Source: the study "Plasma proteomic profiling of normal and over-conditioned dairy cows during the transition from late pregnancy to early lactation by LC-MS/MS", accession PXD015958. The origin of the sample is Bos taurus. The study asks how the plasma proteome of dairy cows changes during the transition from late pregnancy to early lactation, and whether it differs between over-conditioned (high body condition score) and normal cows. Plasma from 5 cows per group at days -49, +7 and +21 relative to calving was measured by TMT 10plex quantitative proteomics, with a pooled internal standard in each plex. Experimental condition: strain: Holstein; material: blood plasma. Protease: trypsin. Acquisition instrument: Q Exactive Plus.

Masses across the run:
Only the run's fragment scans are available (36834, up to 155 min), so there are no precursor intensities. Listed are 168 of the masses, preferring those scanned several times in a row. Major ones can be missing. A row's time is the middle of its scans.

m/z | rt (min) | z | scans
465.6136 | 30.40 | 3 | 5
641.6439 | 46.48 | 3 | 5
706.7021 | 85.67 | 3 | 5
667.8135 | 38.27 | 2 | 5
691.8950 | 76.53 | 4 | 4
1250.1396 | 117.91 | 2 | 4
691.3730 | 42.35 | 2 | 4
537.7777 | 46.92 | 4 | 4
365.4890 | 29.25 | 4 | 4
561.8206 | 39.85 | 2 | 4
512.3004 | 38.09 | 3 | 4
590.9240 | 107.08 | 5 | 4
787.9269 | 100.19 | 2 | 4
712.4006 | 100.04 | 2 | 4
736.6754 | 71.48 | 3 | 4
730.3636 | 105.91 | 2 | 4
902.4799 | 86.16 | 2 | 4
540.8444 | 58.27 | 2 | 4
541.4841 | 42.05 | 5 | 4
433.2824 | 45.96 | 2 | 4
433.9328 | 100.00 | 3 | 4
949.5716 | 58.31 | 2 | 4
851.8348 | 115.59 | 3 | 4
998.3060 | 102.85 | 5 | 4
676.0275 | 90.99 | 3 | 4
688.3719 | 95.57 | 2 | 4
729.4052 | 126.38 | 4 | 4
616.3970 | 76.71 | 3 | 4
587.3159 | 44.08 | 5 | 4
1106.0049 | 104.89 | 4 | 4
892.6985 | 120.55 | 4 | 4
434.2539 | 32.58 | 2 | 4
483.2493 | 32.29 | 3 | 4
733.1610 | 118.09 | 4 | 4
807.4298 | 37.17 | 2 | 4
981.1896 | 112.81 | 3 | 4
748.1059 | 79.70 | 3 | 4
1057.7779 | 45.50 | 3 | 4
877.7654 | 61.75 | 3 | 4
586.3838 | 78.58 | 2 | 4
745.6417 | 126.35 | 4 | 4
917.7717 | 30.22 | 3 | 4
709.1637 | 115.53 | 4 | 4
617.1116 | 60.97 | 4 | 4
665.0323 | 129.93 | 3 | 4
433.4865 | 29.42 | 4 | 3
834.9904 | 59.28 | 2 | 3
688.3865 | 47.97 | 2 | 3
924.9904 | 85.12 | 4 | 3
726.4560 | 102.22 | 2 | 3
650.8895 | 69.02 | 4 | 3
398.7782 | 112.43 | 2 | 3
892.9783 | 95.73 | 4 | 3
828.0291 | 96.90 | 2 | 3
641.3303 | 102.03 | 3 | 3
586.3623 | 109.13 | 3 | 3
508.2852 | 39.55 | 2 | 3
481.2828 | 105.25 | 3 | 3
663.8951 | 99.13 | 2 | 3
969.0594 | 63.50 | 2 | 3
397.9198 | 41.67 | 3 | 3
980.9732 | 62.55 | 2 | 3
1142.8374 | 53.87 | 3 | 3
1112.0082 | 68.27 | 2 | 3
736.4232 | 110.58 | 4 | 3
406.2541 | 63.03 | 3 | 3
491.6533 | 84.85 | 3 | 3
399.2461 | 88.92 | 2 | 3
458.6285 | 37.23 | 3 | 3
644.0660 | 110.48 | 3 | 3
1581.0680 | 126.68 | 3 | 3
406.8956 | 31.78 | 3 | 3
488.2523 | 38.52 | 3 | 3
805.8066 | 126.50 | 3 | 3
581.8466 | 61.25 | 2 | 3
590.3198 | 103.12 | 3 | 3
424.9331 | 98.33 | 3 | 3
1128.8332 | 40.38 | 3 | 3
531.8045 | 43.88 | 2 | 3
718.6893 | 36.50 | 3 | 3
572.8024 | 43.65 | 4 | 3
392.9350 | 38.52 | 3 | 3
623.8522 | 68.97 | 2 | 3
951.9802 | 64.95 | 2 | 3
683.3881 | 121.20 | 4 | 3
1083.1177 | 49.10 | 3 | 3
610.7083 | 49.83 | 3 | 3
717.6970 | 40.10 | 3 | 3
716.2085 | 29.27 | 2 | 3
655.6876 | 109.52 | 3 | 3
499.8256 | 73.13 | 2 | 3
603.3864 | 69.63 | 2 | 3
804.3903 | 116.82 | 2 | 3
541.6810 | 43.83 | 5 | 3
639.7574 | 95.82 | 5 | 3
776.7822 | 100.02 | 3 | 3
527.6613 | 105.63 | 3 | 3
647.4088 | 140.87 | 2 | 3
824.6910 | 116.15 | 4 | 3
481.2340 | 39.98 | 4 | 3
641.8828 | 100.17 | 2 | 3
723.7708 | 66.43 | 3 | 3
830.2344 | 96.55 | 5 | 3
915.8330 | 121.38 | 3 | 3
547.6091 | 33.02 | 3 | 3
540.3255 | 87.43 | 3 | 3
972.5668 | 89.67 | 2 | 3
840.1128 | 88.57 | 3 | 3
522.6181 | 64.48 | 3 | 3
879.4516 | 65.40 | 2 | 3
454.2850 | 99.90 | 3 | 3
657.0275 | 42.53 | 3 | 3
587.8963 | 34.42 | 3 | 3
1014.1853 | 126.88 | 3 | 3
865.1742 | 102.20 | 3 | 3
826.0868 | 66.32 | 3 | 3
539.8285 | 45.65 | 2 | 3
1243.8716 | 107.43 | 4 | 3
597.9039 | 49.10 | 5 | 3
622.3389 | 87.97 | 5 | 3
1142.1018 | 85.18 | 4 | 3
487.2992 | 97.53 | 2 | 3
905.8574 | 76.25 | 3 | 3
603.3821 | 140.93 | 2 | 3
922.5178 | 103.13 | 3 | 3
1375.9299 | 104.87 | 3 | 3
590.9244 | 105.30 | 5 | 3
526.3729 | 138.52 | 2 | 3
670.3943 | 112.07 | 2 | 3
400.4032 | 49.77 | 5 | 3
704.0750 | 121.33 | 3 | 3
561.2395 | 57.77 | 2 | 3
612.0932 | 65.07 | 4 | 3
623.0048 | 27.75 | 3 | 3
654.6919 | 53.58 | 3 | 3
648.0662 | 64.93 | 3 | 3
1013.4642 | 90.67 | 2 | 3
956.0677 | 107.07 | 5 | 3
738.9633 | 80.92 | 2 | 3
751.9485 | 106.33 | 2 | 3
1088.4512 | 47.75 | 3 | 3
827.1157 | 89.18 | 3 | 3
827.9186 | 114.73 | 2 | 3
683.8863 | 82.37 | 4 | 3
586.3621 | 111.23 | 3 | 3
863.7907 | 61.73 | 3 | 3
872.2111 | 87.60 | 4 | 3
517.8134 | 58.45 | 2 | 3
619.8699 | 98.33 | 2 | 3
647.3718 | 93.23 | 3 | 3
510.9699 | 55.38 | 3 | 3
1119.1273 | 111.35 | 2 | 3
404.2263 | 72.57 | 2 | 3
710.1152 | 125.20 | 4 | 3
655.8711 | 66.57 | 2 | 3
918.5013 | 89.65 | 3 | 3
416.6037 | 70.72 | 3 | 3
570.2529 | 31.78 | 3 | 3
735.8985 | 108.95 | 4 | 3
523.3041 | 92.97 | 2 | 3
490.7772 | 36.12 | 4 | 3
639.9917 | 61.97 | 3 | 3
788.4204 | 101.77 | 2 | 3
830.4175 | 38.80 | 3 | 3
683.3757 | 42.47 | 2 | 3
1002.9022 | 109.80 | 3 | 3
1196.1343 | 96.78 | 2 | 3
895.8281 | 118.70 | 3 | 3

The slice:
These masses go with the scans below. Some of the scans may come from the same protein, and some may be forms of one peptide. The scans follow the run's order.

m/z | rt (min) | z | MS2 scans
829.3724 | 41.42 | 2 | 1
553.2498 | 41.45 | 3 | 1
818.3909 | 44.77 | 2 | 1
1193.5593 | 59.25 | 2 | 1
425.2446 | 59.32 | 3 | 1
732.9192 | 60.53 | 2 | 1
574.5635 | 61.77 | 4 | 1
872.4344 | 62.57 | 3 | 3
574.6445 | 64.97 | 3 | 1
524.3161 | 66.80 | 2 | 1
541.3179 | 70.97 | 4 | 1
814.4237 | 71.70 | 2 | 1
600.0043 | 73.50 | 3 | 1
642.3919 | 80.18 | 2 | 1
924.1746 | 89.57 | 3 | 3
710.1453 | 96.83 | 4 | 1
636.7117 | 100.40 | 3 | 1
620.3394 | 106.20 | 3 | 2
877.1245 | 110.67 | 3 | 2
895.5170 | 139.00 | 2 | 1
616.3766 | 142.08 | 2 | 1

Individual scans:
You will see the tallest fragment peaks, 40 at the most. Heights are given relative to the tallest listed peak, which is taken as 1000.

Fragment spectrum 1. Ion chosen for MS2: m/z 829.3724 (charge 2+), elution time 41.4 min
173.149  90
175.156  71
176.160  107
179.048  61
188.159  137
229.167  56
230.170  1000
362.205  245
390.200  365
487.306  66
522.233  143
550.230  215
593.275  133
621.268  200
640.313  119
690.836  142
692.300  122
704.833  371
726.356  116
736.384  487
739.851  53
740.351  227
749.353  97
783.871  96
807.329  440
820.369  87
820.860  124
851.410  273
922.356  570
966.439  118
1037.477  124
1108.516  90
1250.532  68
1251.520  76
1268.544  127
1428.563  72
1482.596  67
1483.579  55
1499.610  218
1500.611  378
Ranking: {"[TMT6plex]-C[Carbamidomethyl]C[Carbamidomethyl]AADDK[TMT6plex]EAC[Carbamidomethyl]": "99%"}
Interpreted peaks:
* 230.170 = whole tag
* 922.356 = b6
* 736.384 = y4
* 807.329 = b5
* 704.833 = b8++
* 390.200 = b1
* 851.410 = y5
* 362.205 = a1
* 740.351 = b9++
* 550.230 = b2
* 621.268 = b3
* 522.233 = a2
* 593.275 = a3
* 1268.544 = y9
* 820.860 = precursor-NH3++
* 1037.477 = y7
* 692.300 = b4
* 640.313 = b7++
* 966.439 = y6
* 1108.516 = y8
* 820.369 = precursor-H2O++
* 1251.520 = y9-NH3
* 1250.532 = y9-H2O
* 487.306 = K[TMT6plex]E internal
* 179.048 = y1

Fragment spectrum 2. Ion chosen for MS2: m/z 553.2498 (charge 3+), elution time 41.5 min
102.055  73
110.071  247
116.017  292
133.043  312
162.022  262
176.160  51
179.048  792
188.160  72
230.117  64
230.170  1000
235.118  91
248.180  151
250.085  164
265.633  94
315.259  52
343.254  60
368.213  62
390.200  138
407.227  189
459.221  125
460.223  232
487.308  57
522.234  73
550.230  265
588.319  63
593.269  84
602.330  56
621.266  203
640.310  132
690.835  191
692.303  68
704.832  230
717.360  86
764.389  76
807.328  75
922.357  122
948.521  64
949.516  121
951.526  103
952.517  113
Same neutral mass as scan 1, in a different charge state and at about the same time. Shared peaks include that scan's b2, b3, b4, b5, b6, b7++, b8++ and y1.
Ranking: {"[TMT6plex]-C[Carbamidomethyl]C[Carbamidomethyl]AADDK[TMT6plex]EAC[Carbamidomethyl]": "99%"}
Interpreted peaks:
* 230.170 = whole tag
* 179.048 = y1
* 133.043 = imm. C(cam)
* 550.230 = b2
* 704.832 = b8++
* 621.266 = b3
* 250.085 = y2
* 390.200 = b1
* 640.310 = b7++
* 922.357 = b6
* 717.360 = DDK[TMT6plex]E internal
* 593.269 = a3
* 807.328 = b5
* 102.055 = imm. E
* 522.234 = a2
* 692.303 = b4
* 588.319 = DDK[TMT6plex] internal
* 602.330 = DK[TMT6plex]E internal

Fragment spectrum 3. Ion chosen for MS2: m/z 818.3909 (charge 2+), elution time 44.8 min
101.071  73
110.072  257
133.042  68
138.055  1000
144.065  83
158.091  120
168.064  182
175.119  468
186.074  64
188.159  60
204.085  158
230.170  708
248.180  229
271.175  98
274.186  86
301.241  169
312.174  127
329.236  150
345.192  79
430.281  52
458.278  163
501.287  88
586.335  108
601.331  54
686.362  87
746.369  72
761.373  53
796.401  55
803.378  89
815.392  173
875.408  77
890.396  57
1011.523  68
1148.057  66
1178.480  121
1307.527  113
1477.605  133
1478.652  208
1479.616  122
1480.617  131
Ranking: {"[TMT6plex]-VEQC[Carbamidomethyl]EC[Carbamidomethyl]AGGQIR": "99%"}
Interpreted peaks:
* 230.170 = whole tag
* 175.119 = y1
* 301.241 = a1
* 458.278 = b2
* 329.236 = b1
* 1178.480 = y10
* 158.091 = y1-NH3
* 1307.527 = y11
* 586.335 = b3
* 271.175 = y2-NH3
* 875.408 = b5
* 101.071 = imm. Q
* 746.369 = b4
* 133.042 = imm. C(cam)
* 890.396 = y8
* 601.331 = y6
* 761.373 = y7
* 430.281 = a2

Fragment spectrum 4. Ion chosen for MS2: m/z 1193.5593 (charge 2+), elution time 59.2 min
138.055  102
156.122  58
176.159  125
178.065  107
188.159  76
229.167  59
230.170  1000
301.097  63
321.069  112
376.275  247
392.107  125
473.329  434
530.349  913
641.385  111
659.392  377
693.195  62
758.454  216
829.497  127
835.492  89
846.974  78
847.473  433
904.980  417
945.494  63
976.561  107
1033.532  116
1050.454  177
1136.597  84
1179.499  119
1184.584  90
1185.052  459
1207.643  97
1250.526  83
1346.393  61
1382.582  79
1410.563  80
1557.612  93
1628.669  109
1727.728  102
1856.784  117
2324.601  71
Ranking: {"C[Carbamidomethyl]C[Carbamidomethyl]AADDK[TMT6plex]EAC[Carbamidomethyl]FAVEGPK[TMT6plex]": "99%"}
Interpreted peaks:
* 230.170 = whole tag
* 530.349 = y3
* 1185.052 = precursor-NH3++
* 473.329 = y2
* 847.473 = y11++
* 904.980 = y12++
* 659.392 = y4
* 376.275 = y1
* 758.454 = y5
* 1050.454 = b7
* 829.497 = y6
* 392.107 = b3
* 1179.499 = b8
* 1856.784 = b14
* 1033.532 = y15++
* 321.069 = b2
* 641.385 = y4-H2O
* 1628.669 = b12
* 976.561 = y7
* 1727.728 = b13
* 1207.643 = y9
* 1557.612 = b11
* 1136.597 = y8
* 1250.526 = b9
* 1410.563 = b10
* 693.195 = b6

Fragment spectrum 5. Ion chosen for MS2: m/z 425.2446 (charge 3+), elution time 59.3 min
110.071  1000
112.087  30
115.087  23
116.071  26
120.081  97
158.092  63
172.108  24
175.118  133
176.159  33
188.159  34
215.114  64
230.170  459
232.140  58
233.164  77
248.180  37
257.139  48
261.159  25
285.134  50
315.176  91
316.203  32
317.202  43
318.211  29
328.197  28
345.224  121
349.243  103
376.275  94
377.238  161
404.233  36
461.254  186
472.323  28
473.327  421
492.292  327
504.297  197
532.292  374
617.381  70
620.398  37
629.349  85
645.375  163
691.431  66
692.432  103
Ranking: {"[TMT6plex]-SSGALHFLGR": "99%"}
Interpreted peaks:
* 110.071 = imm. H
* 230.170 = whole tag
* 532.292 = b4
* 492.292 = y4
* 504.297 = a4
* 461.254 = b3
* 645.375 = b5
* 175.118 = y1
* 345.224 = y3
* 120.081 = imm. F
* 315.176 = y5++
* 629.349 = y5
* 233.164 = FL-CO internal
* 617.381 = a5
* 215.114 = y2-NH3
* 158.092 = y1-NH3
* 232.140 = y2
* 285.134 = HF internal
* 257.139 = HF-CO internal
* 317.202 = b1
* 404.233 = b2
* 112.087 = imm. R-NH3
* 328.197 = y3-NH3
* 261.159 = FL internal

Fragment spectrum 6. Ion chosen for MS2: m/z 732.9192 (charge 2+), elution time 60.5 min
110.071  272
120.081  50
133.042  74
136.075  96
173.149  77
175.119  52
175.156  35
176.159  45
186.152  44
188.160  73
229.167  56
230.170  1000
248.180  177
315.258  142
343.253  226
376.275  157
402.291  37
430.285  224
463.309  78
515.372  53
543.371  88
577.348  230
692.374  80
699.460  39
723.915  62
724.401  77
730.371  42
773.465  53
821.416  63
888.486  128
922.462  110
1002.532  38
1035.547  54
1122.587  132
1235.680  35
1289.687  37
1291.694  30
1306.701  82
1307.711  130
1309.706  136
Ranking: {"[TMT6plex]-LSLQDSESK[TMT6plex]": "98%"}
Interpreted peaks:
* 230.170 = whole tag
* 343.253 = b1
* 430.285 = b2
* 376.275 = y1
* 315.258 = a1
* 1122.587 = y8
* 922.462 = y6
* 543.371 = b3
* 463.309 = y2
* 724.401 = precursor-NH3++
* 723.915 = precursor-H2O++
* 1035.547 = y7
* 515.372 = a3
* 1002.532 = b7
* 402.291 = a2

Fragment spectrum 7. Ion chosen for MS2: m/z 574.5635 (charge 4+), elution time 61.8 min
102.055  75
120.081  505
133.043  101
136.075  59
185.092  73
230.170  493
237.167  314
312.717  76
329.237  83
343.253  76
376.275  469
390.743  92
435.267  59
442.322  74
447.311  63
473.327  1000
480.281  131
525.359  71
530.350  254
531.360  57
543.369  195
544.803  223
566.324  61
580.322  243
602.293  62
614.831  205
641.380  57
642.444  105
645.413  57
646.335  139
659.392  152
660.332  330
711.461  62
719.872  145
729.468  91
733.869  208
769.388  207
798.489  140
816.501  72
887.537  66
Relative to scan 4, this peptide measures about 90.88 Da lighter. Shared peaks include that scan's y1, y2, y3 and y4.
Ranking: {"[TMT6plex]-AADDK[TMT6plex]EAC[Carbamidomethyl]FAVEGPK[TMT6plex]": "99%"}
Interpreted peaks:
* 473.327 = y2
* 120.081 = imm. F
* 230.170 = whole tag
* 376.275 = y1
* 660.332 = b8++
* 237.167 = y2++
* 530.350 = y3
* 580.322 = b7++
* 544.803 = b6++
* 733.869 = b9++
* 769.388 = b10++
* 659.392 = y4
* 480.281 = b5++
* 133.043 = imm. C(cam)
* 102.055 = imm. E
* 602.293 = b4
* 641.380 = y4-H2O

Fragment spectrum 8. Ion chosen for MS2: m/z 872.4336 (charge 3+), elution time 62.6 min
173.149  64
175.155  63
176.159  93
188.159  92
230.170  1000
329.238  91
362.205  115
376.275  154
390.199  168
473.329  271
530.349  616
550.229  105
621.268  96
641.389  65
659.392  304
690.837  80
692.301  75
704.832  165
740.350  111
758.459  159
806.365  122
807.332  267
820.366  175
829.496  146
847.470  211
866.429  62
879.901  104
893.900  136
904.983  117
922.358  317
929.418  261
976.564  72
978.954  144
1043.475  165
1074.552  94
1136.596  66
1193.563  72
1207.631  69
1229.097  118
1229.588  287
Against scan 4, this peptide measures about 229.17 Da heavier. Shared peaks include scan 4's y4, y5, y6, y7, y8, y9, y11++ and y12++. Shifted by that mass: that scan's b3 to 621.268, b6 to 922.358.
Ranking: {"[TMT6plex]-C[Carbamidomethyl]C[Carbamidomethyl]AADDK[TMT6plex]EAC[Carbamidomethyl]FAVEGPK[TMT6plex]": "99%"}
Interpreted peaks:
* 230.170 = whole tag
* 530.349 = y3
* 922.358 = b6
* 659.392 = y4
* 473.329 = y2
* 807.332 = b5
* 929.418 = b12++
* 847.470 = y11++
* 820.366 = b10++
* 390.199 = b1
* 704.832 = b8++
* 1043.475 = b14++
* 758.459 = y5
* 376.275 = y1
* 829.496 = y6
* 978.954 = b13++
* 893.900 = b11++
* 904.983 = y12++
* 362.205 = a1
* 740.350 = b9++
* 550.229 = b2
* 621.268 = b3
* 692.301 = b4
* 976.564 = y7
* 1207.631 = y9
* 1136.596 = y8
* 866.429 = precursor-H2O+++

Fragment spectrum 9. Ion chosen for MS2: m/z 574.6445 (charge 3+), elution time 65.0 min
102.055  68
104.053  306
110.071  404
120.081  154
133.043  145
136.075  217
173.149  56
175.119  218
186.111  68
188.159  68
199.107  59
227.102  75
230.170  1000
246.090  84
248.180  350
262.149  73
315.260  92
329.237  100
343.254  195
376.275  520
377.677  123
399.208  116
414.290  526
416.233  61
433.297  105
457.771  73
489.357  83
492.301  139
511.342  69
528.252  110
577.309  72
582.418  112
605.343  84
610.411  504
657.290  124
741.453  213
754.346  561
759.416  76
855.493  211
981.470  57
Ranking: {"[TMT6plex]-LAPVMNLPEEHSR": "99%"}
Interpreted peaks:
* 230.170 = whole tag
* 754.346 = y6
* 414.290 = b2
* 610.411 = b4
* 110.071 = imm. H
* 104.053 = imm. M
* 175.119 = y1
* 741.453 = b5
* 855.493 = b6
* 343.254 = b1
* 657.290 = y5
* 377.677 = y6++
* 399.208 = y3
* 582.418 = a4
* 528.252 = y4
* 315.260 = a1
* 246.090 = MN internal
* 227.102 = PE internal
* 262.149 = y2
* 511.342 = b3
* 102.055 = imm. E
* 199.107 = PE-CO internal
* 981.470 = y8

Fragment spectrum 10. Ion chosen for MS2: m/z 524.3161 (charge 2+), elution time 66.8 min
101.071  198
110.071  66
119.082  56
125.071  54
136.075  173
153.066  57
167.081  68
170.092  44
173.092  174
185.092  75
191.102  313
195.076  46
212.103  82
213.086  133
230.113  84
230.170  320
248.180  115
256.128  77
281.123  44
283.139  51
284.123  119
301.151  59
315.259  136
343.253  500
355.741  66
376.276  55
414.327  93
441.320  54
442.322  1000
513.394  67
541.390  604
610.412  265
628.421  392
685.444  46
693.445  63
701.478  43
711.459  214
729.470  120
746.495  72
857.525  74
Ranking: {"[TMT6plex]-LVVSTQTA": "99%"}
Interpreted peaks:
* 442.322 = b2
* 541.390 = b3
* 343.253 = b1
* 628.421 = b4
* 230.170 = whole tag
* 191.102 = y2
* 610.412 = b4-H2O
* 711.459 = b5-H2O
* 101.071 = imm. Q
* 173.092 = y2-H2O
* 315.259 = a1
* 729.470 = b5
* 414.327 = a2
* 230.113 = TQ internal
* 212.103 = TQ-H2O internal
* 857.525 = b6
* 513.394 = a3
* 301.151 = y3-H2O
* 701.478 = a5

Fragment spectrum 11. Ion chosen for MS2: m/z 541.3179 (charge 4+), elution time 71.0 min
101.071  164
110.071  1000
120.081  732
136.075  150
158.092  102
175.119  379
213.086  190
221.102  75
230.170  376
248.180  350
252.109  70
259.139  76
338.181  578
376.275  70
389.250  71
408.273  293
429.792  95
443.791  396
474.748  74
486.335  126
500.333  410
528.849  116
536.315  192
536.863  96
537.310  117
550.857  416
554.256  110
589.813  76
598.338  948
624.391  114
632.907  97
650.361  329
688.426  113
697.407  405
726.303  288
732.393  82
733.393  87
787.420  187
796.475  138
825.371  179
Ranking: {"[TMT6plex]-K[TMT6plex]VEALTFQHNFLTR": "99%"}
Interpreted peaks:
* 110.071 = imm. H
* 120.081 = imm. F
* 550.857 = b6++
* 500.333 = b5++
* 443.791 = b4++
* 175.119 = y1
* 230.170 = whole tag
* 650.361 = y5
* 408.273 = b3++
* 536.315 = y4
* 787.420 = y6
* 101.071 = imm. Q
* 624.391 = b7++
* 688.426 = b8++
* 158.092 = y1-NH3
* 259.139 = y2-NH3
* 389.250 = y3
* 252.109 = HN internal

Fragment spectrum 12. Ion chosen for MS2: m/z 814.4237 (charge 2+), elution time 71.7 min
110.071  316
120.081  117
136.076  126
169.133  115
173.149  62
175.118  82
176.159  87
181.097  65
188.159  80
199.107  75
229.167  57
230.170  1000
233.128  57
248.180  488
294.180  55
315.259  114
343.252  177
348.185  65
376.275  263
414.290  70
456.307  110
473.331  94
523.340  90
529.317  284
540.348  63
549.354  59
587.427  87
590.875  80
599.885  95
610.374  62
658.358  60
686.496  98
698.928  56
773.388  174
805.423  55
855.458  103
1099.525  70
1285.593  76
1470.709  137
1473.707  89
Ranking: {"[TMT6plex]-LADEDMNSFK[TMT6plex]": "99%"}
Interpreted peaks:
* 230.170 = whole tag
* 529.317 = b3
* 376.275 = y1
* 343.252 = b1
* 773.388 = b5
* 120.081 = imm. F
* 315.259 = a1
* 855.458 = y5
* 523.340 = y2
* 1285.593 = y9
* 1099.525 = y7
* 414.290 = b2
* 610.374 = y3
* 658.358 = b4
* 805.423 = precursor-H2O++

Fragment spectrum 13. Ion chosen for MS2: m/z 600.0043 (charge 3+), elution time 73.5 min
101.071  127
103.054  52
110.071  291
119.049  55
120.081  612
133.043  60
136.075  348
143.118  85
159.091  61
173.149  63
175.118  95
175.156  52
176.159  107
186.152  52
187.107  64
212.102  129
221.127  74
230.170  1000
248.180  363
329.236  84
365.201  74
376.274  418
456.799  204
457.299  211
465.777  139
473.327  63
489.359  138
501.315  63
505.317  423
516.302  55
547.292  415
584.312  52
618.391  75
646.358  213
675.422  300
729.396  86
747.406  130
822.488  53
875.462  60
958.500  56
Ranking: {"[TMT6plex]-TTDVTQTFGIEK[TMT6plex]": "99%"}
Interpreted peaks:
* 230.170 = whole tag
* 120.081 = imm. F
* 505.317 = y2
* 376.274 = y1
* 547.292 = b3
* 675.422 = y4
* 646.358 = b4
* 747.406 = b5
* 101.071 = imm. Q
* 729.396 = b5-H2O
* 875.462 = b6
* 958.500 = b7-H2O
* 822.488 = y5

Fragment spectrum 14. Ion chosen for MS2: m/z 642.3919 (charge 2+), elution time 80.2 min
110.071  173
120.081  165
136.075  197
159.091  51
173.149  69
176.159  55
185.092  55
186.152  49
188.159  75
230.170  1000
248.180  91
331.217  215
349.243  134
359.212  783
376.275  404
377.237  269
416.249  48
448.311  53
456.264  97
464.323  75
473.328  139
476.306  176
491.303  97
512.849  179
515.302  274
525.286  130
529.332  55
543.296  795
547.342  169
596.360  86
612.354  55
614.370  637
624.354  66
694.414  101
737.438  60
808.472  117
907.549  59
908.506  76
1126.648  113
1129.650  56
Ranking: {"[TMT6plex]-FVAFVDK[TMT6plex]": "99%"}
Interpreted peaks:
* 230.170 = whole tag
* 376.275 = y1
* 377.237 = b1
* 476.306 = b2
* 547.342 = b3
* 120.081 = imm. F
* 349.243 = a1
* 808.472 = y5
* 694.414 = b4
* 491.303 = y2
* 908.506 = b6
* 737.438 = y4
* 907.549 = y6
* 529.332 = b3-H2O
* 448.311 = a2

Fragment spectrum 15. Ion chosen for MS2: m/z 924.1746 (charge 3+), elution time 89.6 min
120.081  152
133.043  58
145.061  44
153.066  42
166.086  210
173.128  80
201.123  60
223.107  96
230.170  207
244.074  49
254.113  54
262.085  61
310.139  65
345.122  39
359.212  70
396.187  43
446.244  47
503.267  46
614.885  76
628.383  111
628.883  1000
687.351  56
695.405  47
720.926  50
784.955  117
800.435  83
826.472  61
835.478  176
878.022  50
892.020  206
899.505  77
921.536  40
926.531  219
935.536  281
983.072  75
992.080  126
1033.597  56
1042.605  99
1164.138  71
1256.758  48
Ranking: {"[TMT6plex]-MAPAGLSLGAAILC[Carbamidomethyl]LLAWAGLAAGDR at M+2": "60%", "[TMT6plex]-LEGSLQK[TMT6plex]LC[Carbamidomethyl]GPEAPSETRLAR": "15%"}
The fragments do not clearly separate these candidates.
Interpreted peaks (best match):
* 230.170 = whole tag
* 800.435 = y15++
* 133.043 = imm. C(cam)
* 687.351 = y13++

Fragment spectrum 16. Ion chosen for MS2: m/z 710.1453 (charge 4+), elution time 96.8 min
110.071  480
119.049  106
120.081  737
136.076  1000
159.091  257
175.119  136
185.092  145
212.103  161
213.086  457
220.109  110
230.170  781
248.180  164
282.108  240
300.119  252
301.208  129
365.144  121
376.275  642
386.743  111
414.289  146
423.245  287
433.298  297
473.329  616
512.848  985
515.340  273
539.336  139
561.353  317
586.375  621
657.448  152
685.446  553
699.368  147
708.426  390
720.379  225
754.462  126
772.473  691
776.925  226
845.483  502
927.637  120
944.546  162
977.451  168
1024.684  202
Ranking: {"[TMT6plex]-ALTAVSPDSTLLFNAYVHFQGK[TMT6plex]": "99%"}
Interpreted peaks:
* 136.076 = imm. Y
* 230.170 = whole tag
* 120.081 = imm. F
* 772.473 = b6
* 376.275 = y1
* 586.375 = b4
* 685.446 = b5
* 845.483 = y5
* 110.071 = imm. H
* 213.086 = PD internal
* 708.426 = y4
* 561.353 = y3
* 433.298 = y2
* 423.245 = y5++
* 515.340 = b3
* 300.119 = SPD internal
* 282.108 = SPD-H2O internal
* 776.925 = y11++
* 720.379 = y10++
* 944.546 = y6
* 657.448 = a5
* 414.289 = b2
* 185.092 = SP internal
* 301.208 = b1
* 754.462 = b6-H2O

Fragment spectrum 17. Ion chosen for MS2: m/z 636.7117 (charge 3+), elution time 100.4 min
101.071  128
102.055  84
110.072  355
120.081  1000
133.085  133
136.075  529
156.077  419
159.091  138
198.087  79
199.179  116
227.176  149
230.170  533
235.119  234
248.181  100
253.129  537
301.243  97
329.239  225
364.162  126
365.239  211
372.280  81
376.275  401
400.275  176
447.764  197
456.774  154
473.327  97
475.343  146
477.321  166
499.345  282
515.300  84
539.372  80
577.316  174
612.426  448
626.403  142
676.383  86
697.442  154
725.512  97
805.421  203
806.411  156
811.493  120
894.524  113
Ranking: {"[TMT6plex]-VPLSANTYLLLIQPH": "99%"}
Interpreted peaks:
* 253.129 = y2
* 230.170 = whole tag
* 136.075 = imm. Y
* 156.077 = y1
* 110.072 = imm. H
* 235.119 = y2-H2O
* 329.239 = b1
* 697.442 = b5
* 626.403 = b4
* 101.071 = imm. Q
* 364.162 = y3-NH3
* 811.493 = b6
* 894.524 = b7-H2O
* 301.243 = a1
* 676.383 = y12-H2O++
* 539.372 = b3

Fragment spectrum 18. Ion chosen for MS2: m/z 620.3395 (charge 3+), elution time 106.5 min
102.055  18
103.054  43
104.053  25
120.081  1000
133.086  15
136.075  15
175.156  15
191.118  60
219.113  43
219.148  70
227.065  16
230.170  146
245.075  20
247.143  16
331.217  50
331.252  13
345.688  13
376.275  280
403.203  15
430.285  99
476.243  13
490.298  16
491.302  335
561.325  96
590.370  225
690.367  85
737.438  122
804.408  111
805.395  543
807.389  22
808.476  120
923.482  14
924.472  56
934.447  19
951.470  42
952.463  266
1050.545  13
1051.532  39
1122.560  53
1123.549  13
Compared with scan 14, this peptide measures about 575.23 Da heavier. Shared peaks include scan 14's y1, y2, y4 and y5. Moved by the same mass: scan 14's b1 to 952.463 (b6 here), b2 to 1051.532 (b7 here), b3 to 1122.560 (b8 here).
Ranking: {"[TMT6plex]-TVMEN[Deamidated]FVAFVDK[TMT6plex]": "99%"}
Interpreted peaks:
* 120.081 = imm. F
* 805.395 = b5
* 491.302 = y2
* 376.275 = y1
* 952.463 = b6
* 590.370 = y3
* 230.170 = whole tag
* 737.438 = y4
* 808.476 = y5
* 430.285 = b2
* 561.325 = b3
* 690.367 = b4
* 219.148 = FV-CO internal
* 191.118 = AF-CO internal
* 924.472 = a6
* 1122.560 = b8
* 331.217 = b1
* 219.113 = AF internal
* 1051.532 = b7
* 104.053 = imm. M
* 245.075 = EN[Deamidated] internal
* 934.447 = b6-H2O
* 102.055 = imm. E
* 247.143 = FV internal
* 227.065 = EN[Deamidated]-H2O internal

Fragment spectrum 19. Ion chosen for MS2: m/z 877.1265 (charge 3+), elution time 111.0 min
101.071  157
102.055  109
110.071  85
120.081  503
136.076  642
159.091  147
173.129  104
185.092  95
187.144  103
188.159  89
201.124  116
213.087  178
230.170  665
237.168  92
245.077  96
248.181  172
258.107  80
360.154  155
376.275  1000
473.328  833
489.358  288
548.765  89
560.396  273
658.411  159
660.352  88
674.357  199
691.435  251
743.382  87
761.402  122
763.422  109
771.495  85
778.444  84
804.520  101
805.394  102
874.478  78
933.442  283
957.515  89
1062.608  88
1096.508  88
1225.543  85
Ranking: {"[TMT6plex]-SDLEMQYETLQEELMALK[TMT6plex]": "90%"}
Interpreted peaks:
* 376.275 = y1
* 230.170 = whole tag
* 136.076 = imm. Y
* 489.358 = y2
* 933.442 = b6
* 560.396 = y3
* 691.435 = y4
* 674.357 = b4
* 101.071 = imm. Q
* 102.055 = imm. E
* 805.394 = b5
* 804.520 = y5
* 1096.508 = b7
* 1062.608 = y7
* 1225.543 = b8
* 258.107 = QE internal

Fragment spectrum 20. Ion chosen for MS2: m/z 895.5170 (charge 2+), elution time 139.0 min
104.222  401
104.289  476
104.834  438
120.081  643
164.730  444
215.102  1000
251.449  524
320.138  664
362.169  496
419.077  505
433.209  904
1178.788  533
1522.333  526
Ranking: {"[TMT6plex]-QVMALLK[TMT6plex]DEER": "45%"}
Interpreted peaks:
* 433.209 = y3

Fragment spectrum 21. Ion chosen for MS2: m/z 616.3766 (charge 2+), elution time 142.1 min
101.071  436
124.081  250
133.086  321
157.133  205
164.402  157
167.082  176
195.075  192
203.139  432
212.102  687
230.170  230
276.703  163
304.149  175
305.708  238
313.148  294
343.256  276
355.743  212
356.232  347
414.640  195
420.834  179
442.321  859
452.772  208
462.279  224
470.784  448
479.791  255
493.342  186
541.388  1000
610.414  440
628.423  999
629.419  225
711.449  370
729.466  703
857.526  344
Against scan 10, this peptide measures about 184.12 Da heavier. Shared peaks include scan 10's b1, b2, b3, b4, b5 and b6.
Ranking: {"[TMT6plex]-LVVSTQTALA": "99%"}
Interpreted peaks:
* 541.388 = b3
* 628.423 = b4
* 442.321 = b2
* 729.466 = b5
* 610.414 = b4-H2O
* 101.071 = imm. Q
* 203.139 = y2
* 711.449 = b5-H2O
* 857.526 = b6
* 343.256 = b1
* 230.170 = whole tag

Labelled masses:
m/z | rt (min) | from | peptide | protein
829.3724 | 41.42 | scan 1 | [TMT6plex]-C[Carbamidomethyl]C[Carbamidomethyl]AADDK[TMT6plex]EAC[Carbamidomethyl] | ALB
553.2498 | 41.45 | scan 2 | [TMT6plex]-C[Carbamidomethyl]C[Carbamidomethyl]AADDK[TMT6plex]EAC[Carbamidomethyl] | ALB
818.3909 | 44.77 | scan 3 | [TMT6plex]-VEQC[Carbamidomethyl]EC[Carbamidomethyl]AGGQIR | HGFAC
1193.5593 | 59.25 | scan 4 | C[Carbamidomethyl]C[Carbamidomethyl]AADDK[TMT6plex]EAC[Carbamidomethyl]FAVEGPK[TMT6plex] | ALB
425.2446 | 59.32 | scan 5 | [TMT6plex]-SSGALHFLGR | AGT
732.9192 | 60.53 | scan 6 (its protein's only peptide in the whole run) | [TMT6plex]-LSLQDSESK[TMT6plex] | BAZ1A (rests on one peptide)
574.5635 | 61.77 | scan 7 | [TMT6plex]-AADDK[TMT6plex]EAC[Carbamidomethyl]FAVEGPK[TMT6plex] | ALB
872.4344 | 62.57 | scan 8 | [TMT6plex]-C[Carbamidomethyl]C[Carbamidomethyl]AADDK[TMT6plex]EAC[Carbamidomethyl]FAVEGPK[TMT6plex] | ALB
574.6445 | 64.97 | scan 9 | [TMT6plex]-LAPVMNLPEEHSR | LBP
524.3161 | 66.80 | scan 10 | [TMT6plex]-LVVSTQTA | ALB
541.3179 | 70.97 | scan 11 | [TMT6plex]-K[TMT6plex]VEALTFQHNFLTR | AGT
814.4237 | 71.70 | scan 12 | [TMT6plex]-LADEDMNSFK[TMT6plex] | ITIH3
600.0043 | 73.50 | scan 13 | [TMT6plex]-TTDVTQTFGIEK[TMT6plex] | HGFAC
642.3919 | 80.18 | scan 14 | [TMT6plex]-FVAFVDK[TMT6plex] | ALB
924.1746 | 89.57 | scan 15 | [TMT6plex]-MAPAGLSLGAAILC[Carbamidomethyl]LLAWAGLAAGDR at M+2 (uncertain) | AGT, if the peptide is right
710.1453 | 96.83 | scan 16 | [TMT6plex]-ALTAVSPDSTLLFNAYVHFQGK[TMT6plex] | AGT
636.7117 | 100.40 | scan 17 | [TMT6plex]-VPLSANTYLLLIQPH | AGT
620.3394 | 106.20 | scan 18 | [TMT6plex]-TVMEN[Deamidated]FVAFVDK[TMT6plex] | ALB
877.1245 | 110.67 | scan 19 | [TMT6plex]-SDLEMQYETLQEELMALK[TMT6plex] | KRT9 of Homo sapiens (or a close relative), a contaminant
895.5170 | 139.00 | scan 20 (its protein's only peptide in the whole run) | [TMT6plex]-QVMALLK[TMT6plex]DEER (only a guess) | EPN3, if the peptide is right (rests on one peptide)
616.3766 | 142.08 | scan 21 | [TMT6plex]-LVVSTQTALA | ALB

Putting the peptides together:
- Scans 1, 2, 4, 7, 8, 10, 14, 18 and 21: 7 peptides of Albumin (ALB, P02769). These scans cover residues 569-607 of its 607 residues.
- Scans 3 and 13: 2 peptides of Serine protease HGFAC (HGFAC, E1BCW0). These scans cover residues 288-299 and 549-560 of its 734 residues.
- Scans 5, 11, 16 and 17: 4 peptides of Angiotensinogen (AGT, P01017). These scans cover residues 257-278, 325-339, 346-359 and 459-468 of its 476 residues. Scan 15 may belong here too.